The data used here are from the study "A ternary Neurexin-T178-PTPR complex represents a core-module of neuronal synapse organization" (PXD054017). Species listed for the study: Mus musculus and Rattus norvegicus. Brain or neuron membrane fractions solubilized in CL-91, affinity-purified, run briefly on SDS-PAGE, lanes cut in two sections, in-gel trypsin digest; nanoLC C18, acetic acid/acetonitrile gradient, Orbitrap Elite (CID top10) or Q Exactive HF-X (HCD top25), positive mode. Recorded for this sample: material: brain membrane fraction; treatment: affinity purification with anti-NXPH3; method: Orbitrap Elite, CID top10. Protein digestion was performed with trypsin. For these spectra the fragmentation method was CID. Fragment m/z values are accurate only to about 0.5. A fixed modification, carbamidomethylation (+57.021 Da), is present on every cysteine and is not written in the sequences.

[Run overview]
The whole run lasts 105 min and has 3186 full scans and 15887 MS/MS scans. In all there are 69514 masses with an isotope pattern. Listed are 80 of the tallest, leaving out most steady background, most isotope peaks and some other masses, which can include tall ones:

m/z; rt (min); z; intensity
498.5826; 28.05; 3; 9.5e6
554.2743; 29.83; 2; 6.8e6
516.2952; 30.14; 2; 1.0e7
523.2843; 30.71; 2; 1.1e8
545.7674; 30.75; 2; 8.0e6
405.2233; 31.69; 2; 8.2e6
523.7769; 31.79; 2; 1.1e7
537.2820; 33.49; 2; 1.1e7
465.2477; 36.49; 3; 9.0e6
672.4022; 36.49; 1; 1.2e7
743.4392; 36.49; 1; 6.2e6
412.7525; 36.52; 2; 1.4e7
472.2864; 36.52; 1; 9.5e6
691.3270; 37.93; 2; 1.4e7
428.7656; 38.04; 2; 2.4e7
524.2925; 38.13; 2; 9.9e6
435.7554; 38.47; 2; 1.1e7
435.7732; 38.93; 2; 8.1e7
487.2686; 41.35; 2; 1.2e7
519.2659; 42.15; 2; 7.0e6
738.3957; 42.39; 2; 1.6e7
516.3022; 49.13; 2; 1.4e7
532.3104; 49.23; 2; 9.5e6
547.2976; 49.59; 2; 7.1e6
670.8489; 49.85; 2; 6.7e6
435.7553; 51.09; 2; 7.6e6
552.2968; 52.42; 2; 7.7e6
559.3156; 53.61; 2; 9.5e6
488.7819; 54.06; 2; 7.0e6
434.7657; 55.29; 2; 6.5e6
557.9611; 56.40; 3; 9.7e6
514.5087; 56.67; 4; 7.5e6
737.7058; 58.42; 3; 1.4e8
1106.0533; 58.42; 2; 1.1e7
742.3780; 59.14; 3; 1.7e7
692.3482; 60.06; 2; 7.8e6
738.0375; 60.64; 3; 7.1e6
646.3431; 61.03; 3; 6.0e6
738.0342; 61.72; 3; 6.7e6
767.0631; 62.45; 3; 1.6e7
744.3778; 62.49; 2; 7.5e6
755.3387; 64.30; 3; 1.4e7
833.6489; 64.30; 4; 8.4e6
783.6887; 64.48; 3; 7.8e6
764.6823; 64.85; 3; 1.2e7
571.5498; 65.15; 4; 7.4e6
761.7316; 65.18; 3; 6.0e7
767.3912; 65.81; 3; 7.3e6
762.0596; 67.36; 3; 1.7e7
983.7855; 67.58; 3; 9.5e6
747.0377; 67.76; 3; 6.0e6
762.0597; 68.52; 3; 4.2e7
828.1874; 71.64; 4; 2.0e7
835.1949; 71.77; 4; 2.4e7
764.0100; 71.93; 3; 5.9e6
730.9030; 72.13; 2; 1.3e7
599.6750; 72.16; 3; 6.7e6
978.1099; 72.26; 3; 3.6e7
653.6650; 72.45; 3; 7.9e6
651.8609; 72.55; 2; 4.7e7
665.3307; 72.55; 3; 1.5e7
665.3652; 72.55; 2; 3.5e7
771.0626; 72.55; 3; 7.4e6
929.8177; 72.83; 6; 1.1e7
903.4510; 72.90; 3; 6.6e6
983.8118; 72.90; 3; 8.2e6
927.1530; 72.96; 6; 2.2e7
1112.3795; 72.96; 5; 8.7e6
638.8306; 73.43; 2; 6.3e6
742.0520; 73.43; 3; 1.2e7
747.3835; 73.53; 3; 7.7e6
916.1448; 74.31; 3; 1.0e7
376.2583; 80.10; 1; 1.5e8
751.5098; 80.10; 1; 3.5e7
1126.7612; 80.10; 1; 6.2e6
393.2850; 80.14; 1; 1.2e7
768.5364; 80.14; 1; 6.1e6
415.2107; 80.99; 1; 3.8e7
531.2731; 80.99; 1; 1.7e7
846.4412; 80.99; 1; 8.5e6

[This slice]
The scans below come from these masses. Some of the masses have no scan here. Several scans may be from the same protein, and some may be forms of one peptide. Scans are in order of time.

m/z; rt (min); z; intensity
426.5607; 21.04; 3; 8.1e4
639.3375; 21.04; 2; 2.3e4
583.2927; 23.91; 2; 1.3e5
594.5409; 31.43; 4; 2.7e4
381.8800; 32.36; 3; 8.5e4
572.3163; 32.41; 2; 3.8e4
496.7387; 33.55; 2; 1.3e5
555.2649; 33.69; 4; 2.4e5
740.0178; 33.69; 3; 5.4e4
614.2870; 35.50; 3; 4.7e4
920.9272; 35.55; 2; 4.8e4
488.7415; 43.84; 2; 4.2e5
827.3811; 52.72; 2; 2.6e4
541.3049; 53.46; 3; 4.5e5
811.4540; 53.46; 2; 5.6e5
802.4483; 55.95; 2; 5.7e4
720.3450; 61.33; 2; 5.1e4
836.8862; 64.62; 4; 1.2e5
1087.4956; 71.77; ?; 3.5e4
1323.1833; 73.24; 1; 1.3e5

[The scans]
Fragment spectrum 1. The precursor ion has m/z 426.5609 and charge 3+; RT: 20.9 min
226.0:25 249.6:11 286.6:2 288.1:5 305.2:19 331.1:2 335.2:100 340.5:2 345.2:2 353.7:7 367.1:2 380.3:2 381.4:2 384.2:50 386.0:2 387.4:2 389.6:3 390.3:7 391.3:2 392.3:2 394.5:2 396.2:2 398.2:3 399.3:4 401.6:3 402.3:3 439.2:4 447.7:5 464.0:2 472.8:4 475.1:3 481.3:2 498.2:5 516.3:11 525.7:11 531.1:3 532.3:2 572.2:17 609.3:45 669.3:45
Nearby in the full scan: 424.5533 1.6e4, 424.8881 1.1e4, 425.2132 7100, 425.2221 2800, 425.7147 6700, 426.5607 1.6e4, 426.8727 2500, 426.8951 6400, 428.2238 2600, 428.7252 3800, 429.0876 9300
Proposed sequence: RVQPQPPGDAGR (strong)
Source protein: Polycystin-2 (Pkd2, O35245)
Assigned peaks: y5 475.1; y6 572.2; y7 669.3; y7++ 335.2; y8++ 399.3; y9++ 447.7; b3 384.2; b4 481.3; b5 609.3; b5++ 305.2; b6++ 353.7; b7++ 402.3

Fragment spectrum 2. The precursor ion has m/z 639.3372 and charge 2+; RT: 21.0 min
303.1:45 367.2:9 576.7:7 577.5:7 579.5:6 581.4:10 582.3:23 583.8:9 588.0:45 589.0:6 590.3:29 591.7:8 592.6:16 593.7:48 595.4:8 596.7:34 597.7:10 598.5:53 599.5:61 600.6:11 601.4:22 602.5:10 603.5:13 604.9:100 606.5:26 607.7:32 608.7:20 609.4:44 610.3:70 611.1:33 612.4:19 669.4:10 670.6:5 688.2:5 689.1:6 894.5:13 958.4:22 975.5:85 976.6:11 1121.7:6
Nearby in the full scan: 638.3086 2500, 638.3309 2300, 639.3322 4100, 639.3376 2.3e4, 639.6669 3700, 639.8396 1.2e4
Proposed sequence: RVQPQPPGDAGR (strong)
Source protein: Polycystin-2 (Pkd2, O35245)
Assigned peaks: y3 303.1; y7 669.4; y9 894.5; y11 1121.7; b5 609.4; b9 975.5; b3-NH3 367.2; b6-H2O 688.2; b9-NH3 958.4; a5 581.4; b9 13C 976.6

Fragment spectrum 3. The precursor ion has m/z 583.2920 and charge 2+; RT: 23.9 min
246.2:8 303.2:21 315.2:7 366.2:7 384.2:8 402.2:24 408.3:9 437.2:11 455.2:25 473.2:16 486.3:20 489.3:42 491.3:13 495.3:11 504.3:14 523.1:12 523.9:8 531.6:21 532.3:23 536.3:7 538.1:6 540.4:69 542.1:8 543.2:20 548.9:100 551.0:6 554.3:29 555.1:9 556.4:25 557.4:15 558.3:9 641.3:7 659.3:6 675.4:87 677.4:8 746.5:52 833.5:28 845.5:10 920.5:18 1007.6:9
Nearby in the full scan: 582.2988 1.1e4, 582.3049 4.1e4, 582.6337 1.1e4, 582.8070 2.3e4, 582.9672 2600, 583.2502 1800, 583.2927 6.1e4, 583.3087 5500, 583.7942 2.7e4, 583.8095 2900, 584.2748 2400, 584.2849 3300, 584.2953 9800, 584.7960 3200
Proposed sequence: SASSSAVSSVGAR (very strong)
Source protein: Polycystin-2 (Pkd2, O35245)
Assigned peaks: y3 303.2; y5 489.3; y7 675.4; y8 746.5; y9 833.5; y10 920.5; y11 1007.6; y11++ 504.3; b6 491.3; b8 677.4; y9-H2O++ 408.3; y11-H2O++ 495.3; b4-H2O 315.2; b6-H2O 473.2; b8-H2O 659.3; b10-H2O 845.5; b5-H2O or y4 402.2

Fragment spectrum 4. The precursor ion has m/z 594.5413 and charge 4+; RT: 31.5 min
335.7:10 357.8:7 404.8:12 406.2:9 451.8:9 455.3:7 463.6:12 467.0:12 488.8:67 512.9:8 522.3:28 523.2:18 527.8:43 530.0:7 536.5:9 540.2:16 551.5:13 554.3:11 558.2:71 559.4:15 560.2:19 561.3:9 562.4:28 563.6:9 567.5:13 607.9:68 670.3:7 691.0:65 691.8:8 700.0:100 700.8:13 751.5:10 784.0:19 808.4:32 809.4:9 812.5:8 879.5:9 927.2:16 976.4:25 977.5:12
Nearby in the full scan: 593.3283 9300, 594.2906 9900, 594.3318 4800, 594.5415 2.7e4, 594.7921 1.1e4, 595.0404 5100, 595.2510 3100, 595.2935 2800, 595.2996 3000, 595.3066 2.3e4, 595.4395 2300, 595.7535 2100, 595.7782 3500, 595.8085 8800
Proposed sequence: RRLEDQGAQCPSPAGGGDPLHR at M+1 (strong)
Source protein: Polycystin-2 (Pkd2, O35245)
Assigned peaks: y4 522.3; y8 808.4; y8++ 404.8; y9 879.5; y10 976.4; y10++ 488.8; b5 670.3; b5++ 335.7; b9++ 527.8; b10++ 607.9; b12++ 700.0; b14++ 784.0; b15++ 812.5; b18++ 927.2; b12-H2O++ 691.0; y7 or y15-H2O++ 751.5; y8 13C 809.4; y10 13C 977.5

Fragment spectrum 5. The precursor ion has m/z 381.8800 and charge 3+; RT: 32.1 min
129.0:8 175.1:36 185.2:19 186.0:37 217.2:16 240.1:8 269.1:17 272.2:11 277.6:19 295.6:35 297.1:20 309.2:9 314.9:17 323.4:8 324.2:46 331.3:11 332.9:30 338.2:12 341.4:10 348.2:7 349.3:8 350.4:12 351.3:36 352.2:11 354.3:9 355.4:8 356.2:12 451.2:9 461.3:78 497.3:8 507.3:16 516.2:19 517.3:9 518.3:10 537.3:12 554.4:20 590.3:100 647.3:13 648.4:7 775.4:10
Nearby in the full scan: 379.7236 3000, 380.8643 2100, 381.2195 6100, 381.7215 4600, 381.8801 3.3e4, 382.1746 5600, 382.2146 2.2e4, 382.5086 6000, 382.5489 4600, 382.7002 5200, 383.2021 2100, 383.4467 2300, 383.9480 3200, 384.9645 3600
Proposed sequence: HLPLEGQPPR (very strong)
Source protein: Polycystin-2 (Pkd2, O35245)
Assigned peaks: y1 175.1; y2 272.2; y3++ 185.2; y4 497.3; y5 554.4; y5++ 277.6; b3 348.2; b4 461.3; b5 590.3; b5++ 295.6; b6 647.3; b6++ 324.2; b7 775.4; y3-H2O 351.3; y5-NH3 537.3; b6 13C 648.4

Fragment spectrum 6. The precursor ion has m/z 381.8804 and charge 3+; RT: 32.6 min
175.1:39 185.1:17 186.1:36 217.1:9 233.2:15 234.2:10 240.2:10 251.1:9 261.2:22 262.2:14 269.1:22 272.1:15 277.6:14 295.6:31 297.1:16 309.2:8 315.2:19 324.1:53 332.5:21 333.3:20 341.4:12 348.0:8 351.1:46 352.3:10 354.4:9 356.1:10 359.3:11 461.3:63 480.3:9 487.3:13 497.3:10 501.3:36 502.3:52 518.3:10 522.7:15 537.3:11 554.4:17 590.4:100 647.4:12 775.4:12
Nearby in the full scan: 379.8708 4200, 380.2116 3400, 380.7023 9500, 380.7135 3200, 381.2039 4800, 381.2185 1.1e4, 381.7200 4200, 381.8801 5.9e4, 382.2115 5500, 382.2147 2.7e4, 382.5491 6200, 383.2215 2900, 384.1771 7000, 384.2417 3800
Same precursor as scan 5. The peaks in common include scan 5's b6, b6++, b7, y1, y2, y4, y5 and y5++.
Proposed sequence: HLPLEGQPPR (very strong)
Source protein: Polycystin-2 (Pkd2, O35245)
Assigned peaks: y1 175.1; y2 272.1; y4 497.3; y5 554.4; y5++ 277.6; b2 251.1; b3 348.0; b4 461.3; b5 590.4; b5++ 295.6; b6 647.4; b6++ 324.1; b7 775.4; y3-H2O 351.1; y4-NH3 480.3; b2-H2O 233.2; y3-H2O 13C 352.3

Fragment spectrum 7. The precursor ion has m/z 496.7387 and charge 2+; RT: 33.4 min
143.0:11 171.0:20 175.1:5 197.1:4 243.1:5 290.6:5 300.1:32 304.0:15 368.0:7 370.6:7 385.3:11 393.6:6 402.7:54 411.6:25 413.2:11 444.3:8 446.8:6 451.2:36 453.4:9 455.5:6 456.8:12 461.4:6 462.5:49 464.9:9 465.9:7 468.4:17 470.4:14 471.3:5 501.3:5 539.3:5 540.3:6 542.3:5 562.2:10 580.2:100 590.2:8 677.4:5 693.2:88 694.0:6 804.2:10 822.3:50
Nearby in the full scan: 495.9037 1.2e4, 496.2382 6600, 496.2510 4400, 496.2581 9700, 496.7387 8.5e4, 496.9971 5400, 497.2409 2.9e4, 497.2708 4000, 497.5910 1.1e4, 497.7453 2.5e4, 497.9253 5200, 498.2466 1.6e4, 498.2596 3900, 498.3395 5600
Proposed sequence: GLEIEM[+15.9949]ER (very strong)
Source protein: Polycystin-2 (Pkd2, O35245)
Assigned peaks: y1 175.1; y2 304.0; y3 451.2; y4 580.2; y4++ 290.6; y5 693.2; y6 822.3; y6++ 411.6; y7++ 468.4; b2 171.0; b3 300.1; b4 413.2; b5 542.3; y4-H2O 562.2; y6-H2O 804.2; y6-H2O++ 402.7; a2 143.0

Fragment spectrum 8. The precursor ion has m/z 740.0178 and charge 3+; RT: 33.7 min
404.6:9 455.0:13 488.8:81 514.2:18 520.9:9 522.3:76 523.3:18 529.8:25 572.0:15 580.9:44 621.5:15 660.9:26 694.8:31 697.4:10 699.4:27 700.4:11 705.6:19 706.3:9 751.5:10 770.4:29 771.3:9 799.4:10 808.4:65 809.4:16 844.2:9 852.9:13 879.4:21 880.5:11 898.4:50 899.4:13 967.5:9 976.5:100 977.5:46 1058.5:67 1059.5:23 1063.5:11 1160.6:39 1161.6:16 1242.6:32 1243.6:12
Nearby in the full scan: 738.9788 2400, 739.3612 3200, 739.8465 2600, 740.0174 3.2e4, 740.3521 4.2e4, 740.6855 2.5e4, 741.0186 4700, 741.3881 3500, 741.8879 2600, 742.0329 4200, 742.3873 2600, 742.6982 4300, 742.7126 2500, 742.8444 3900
Proposed sequence: RLEDQGAQCPSPAGGGDPLHR (very strong)
Source protein: Polycystin-2 (Pkd2, O35245)
Assigned peaks: y4 522.3; y7 751.5; y8 808.4; y8++ 404.6; y9 879.4; y10 976.5; y10++ 488.8; y11 1063.5; y12 1160.6; y12++ 580.9; y13++ 660.9; y17++ 852.9; b4 514.2; b6 699.4; b7 770.4; b8 898.4; b9 1058.5; b9++ 529.8; b11 1242.6; y12-H2O++ 572.0; y4 13C 523.3; b6 13C 700.4; b7 13C 771.3; y8 13C 809.4; y9 13C 880.5; b8 13C 899.4; y10 13C 977.5; b9 13C 1059.5; y12 13C 1161.6; b11 13C 1243.6

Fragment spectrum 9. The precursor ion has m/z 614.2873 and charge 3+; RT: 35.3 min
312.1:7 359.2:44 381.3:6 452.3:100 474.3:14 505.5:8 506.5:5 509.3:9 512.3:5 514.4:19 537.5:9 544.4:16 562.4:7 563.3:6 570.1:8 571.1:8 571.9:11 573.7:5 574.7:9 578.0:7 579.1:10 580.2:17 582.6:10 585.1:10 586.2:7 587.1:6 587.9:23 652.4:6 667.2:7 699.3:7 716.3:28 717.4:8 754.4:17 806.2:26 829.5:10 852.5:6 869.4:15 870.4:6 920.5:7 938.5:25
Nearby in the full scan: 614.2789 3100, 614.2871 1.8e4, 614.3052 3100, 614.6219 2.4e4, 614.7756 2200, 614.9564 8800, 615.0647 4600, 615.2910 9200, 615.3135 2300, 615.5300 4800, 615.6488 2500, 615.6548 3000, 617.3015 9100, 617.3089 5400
Proposed sequence: DPPAGASASPSPPLSSCSR (strong)
Source protein: Polycystin-2 (Pkd2, O35245)
Assigned peaks: y8++ 452.3; y10++ 544.4; y11++ 587.9; b4 381.3; b9 754.4; b11 938.5; b11-H2O 920.5; y4 or b6 509.3

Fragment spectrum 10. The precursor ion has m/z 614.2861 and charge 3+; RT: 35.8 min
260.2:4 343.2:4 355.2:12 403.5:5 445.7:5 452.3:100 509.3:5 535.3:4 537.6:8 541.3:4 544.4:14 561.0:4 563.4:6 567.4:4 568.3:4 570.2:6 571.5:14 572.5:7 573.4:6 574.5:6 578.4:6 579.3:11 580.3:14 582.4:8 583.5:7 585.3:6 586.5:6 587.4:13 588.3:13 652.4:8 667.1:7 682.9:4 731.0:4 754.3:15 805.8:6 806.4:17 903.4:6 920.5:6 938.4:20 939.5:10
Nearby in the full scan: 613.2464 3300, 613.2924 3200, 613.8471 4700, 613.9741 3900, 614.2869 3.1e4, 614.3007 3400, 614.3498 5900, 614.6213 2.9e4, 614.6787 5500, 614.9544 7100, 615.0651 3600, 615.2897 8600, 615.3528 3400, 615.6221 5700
The same precursor as scan 9. Shared peaks include that scan's b9, b11, y8++ and y10++.
Proposed sequence: DPPAGASASPSPPLSSCSR (strong)
Source protein: Polycystin-2 (Pkd2, O35245)
Assigned peaks: y6++ 355.2; y7 806.4; y8 903.4; y8++ 452.3; y10++ 544.4; y15++ 731.0; b9 754.3; b11 938.4; b11-H2O 920.5; b11 13C 939.5

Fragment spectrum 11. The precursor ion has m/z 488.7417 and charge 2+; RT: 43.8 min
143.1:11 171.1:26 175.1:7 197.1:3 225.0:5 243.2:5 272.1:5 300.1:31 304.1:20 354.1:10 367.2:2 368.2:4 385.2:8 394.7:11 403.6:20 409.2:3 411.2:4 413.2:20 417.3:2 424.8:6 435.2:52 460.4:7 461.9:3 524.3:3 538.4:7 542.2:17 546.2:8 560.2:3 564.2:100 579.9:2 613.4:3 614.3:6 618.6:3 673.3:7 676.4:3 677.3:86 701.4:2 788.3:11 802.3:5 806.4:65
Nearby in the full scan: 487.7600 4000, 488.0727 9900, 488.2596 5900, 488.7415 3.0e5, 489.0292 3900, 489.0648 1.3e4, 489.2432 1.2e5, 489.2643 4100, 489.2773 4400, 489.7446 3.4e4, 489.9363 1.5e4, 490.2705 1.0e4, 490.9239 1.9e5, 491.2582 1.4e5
Against scan 7, the neutral mass is about 15.99 Da lighter. The peaks in common include scan 7's b2, b3, b4, b5, y1 and y2. Shifted by that mass, divided by the ion's charge: that scan's y3 to 435.2, y4 to 564.2, y5 to 677.3, y6 to 806.4, y6++ to 403.6.
Proposed sequence: GLEIEMER (very strong)
Source protein: Polycystin-2 (Pkd2, O35245)
Assigned peaks: y1 175.1; y2 304.1; y3 435.2; y4 564.2; y5 677.3; y6 806.4; y6++ 403.6; y7++ 460.4; b2 171.1; b3 300.1; b4 413.2; b5 542.2; b6 673.3; b7 802.3; y4-H2O 546.2; y6-H2O 788.3; y6-H2O++ 394.7; b5-H2O 524.3; a2 143.1; a3 272.1; a4 385.2

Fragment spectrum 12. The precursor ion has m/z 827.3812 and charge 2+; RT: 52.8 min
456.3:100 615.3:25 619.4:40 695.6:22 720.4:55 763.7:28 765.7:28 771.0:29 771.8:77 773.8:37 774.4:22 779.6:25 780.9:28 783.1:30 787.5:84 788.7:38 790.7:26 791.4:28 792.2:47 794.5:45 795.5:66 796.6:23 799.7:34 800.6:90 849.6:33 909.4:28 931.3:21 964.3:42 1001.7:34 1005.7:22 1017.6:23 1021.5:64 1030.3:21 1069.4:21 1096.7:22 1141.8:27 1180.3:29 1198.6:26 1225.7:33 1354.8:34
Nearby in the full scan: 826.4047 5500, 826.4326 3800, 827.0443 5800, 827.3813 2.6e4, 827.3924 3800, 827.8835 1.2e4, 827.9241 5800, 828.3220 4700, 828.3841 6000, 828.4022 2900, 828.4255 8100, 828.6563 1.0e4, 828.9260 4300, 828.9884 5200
Proposed sequence: LWEGM[+15.9949]GDETYPLAR (very strong)
Source protein: Diacylglycerol kinase epsilon (Dgke, Q9R1C6)
Assigned peaks: y4 456.3; y5 619.4; y6 720.4; y7 849.6; y9 1021.5; y11 1225.7; y12 1354.8; y13++ 771.0; b10 1198.6; b5-H2O 615.3

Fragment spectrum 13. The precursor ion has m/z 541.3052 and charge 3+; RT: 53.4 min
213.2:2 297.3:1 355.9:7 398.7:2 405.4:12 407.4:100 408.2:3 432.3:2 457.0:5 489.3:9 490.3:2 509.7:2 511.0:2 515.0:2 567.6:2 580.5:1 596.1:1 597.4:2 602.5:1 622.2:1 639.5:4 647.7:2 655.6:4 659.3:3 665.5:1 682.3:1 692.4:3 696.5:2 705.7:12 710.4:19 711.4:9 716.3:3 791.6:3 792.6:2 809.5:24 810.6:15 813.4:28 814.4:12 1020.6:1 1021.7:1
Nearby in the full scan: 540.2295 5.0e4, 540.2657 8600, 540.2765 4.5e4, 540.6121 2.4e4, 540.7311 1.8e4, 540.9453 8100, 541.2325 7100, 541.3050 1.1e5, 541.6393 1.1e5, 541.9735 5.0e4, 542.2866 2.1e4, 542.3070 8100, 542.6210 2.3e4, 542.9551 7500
Proposed sequence: LVAGGAGLAVPGGLGEQR (very strong)
Source protein: Polycystin-2 (Pkd2, O35245)
Assigned peaks: y3 432.3; y4 489.3; y6 659.3; y7 716.3; y8 813.4; y8++ 407.4; y9++ 457.0; y16++ 705.7; b2 213.2; b8 639.5; b9 710.4; b9++ 355.9; b10 809.5; b10++ 405.4; b13 1020.6; b13++ 511.0; b14++ 567.6; b9-H2O 692.4; b10-H2O 791.6; y4 13C 490.3; b9 13C 711.4; b10-H2O 13C 792.6; b10 13C 810.6; y8 13C 814.4

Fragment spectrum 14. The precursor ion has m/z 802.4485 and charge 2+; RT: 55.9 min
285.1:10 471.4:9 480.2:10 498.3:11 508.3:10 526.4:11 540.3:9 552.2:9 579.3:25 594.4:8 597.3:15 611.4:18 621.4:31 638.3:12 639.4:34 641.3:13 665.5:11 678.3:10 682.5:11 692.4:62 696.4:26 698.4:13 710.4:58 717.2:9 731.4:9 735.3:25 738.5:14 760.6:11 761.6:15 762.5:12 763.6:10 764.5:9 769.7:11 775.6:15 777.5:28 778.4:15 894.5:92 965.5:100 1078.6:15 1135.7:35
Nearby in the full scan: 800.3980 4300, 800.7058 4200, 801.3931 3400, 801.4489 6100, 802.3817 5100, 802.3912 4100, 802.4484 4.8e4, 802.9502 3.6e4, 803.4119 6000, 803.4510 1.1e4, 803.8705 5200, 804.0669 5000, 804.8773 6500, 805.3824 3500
Proposed sequence: LVAGGAGLAVPGGLGE[-18.0106]QR (very weak)
Source protein: Polycystin-2 (Pkd2, O35245), if the peptide is right
Assigned peaks: y4 471.4; y6 641.3; y7 698.4; y9 894.5; y10 965.5; y11 1078.6; y12 1135.7; y16++ 696.4; b7 526.4; b8 639.4; b9 710.4; y2-H2O 285.1; y8-H2O 777.5; b7-H2O 508.3; b8-H2O 621.4; b9-H2O 692.4; a7 498.3; a8 611.4

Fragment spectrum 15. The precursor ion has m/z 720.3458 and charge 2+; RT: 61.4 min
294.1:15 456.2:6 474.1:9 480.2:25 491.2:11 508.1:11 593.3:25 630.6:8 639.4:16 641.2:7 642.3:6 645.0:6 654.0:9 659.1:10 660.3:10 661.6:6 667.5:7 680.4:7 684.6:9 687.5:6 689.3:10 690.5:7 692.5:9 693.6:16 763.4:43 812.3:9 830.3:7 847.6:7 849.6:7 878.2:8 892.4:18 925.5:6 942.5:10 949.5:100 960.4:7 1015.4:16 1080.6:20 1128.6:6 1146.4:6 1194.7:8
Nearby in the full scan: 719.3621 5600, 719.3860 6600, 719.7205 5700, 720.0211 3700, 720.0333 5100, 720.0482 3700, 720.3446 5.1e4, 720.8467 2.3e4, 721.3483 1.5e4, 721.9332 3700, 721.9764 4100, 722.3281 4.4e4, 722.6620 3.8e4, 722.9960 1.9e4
Proposed sequence: SGTNMGEGLLGEFK (very strong)
Source protein: Diacylglycerol kinase epsilon (Dgke, Q9R1C6)
Assigned peaks: y2 294.1; y4 480.2; y5 593.3; y7 763.4; y8 892.4; y9 949.5; y10 1080.6; y11 1194.7; b5 491.2; b10 960.4; b12 1146.4; y6-NH3 689.3; y12-H2O++ 639.4; b5-NH3 474.1; b7-NH3 660.3; b9-NH3 830.3; b10-H2O 942.5; b12-H2O 1128.6

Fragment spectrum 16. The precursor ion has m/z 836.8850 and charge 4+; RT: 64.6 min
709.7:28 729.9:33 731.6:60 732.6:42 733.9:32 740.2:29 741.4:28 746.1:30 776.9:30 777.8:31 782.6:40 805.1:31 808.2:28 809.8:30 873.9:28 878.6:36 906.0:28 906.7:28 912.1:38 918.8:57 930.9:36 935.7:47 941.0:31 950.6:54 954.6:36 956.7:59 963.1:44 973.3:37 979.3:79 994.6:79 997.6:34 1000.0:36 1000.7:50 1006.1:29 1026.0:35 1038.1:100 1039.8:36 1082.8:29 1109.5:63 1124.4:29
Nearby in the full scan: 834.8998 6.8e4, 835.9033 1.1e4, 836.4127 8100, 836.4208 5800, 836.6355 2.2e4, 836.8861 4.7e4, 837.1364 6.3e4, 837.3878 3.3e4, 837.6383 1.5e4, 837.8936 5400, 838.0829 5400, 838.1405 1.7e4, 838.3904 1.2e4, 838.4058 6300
Proposed sequence: ESESCDCLQGFQLTHSLGGGTGSGM[+15.9949]GTLLISK at M+1 (weak)
Source protein: Tubulin beta-2A chain (Tubb2a, Q7TMM9) (or a close relative), if the peptide is right
Assigned peaks: y7 731.6; y8 878.6; y9 935.7; y17++ 776.9; y23+++ 746.1; b9 1109.5; b20++ 1082.8; b21-H2O++ or b21-NH3++ 1124.4

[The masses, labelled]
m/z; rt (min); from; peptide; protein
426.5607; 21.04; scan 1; RVQPQPPGDAGR; Pkd2
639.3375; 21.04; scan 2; RVQPQPPGDAGR; Pkd2
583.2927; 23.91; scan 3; SASSSAVSSVGAR; Pkd2
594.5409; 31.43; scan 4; RRLEDQGAQCPSPAGGGDPLHR at M+1; Pkd2
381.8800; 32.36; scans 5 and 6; HLPLEGQPPR; Pkd2
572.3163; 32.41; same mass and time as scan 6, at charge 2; HLPLEGQPPR; Pkd2
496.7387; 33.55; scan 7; GLEIEM[+15.9949]ER; Pkd2
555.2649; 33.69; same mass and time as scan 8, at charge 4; RLEDQGAQCPSPAGGGDPLHR; Pkd2
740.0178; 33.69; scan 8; RLEDQGAQCPSPAGGGDPLHR; Pkd2
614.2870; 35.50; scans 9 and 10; DPPAGASASPSPPLSSCSR; Pkd2
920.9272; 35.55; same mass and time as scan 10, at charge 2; DPPAGASASPSPPLSSCSR; Pkd2
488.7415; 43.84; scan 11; GLEIEMER; Pkd2
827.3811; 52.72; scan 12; LWEGM[+15.9949]GDETYPLAR; Dgke
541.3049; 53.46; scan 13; LVAGGAGLAVPGGLGEQR; Pkd2
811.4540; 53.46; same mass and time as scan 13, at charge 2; LVAGGAGLAVPGGLGEQR; Pkd2
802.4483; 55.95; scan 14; LVAGGAGLAVPGGLGE[-18.0106]QR (only a guess); Pkd2, if the peptide is right
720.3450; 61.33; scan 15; SGTNMGEGLLGEFK; Dgke
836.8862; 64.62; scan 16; ESESCDCLQGFQLTHSLGGGTGSGM[+15.9949]GTLLISK at M+1 (only a guess); Tubb2a (or a close relative), if the peptide is right
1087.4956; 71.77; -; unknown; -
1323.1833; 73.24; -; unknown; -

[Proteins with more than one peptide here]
- Scans 1, 2, 3, 4, 5, 6, 7, 8, 9, 10, 11 and 13: 8 peptides of Polycystin-2 (Pkd2, O35245). These scans cover residues 6-17, 29-54, 62-80, 123-135 and 153-184 of its 966 residues. Scan 14 may belong here too.
- Scans 12 and 15: 2 peptides of Diacylglycerol kinase epsilon (Dgke, Q9R1C6). These scans cover residues 225-238 and 455-468 of its 564 residues.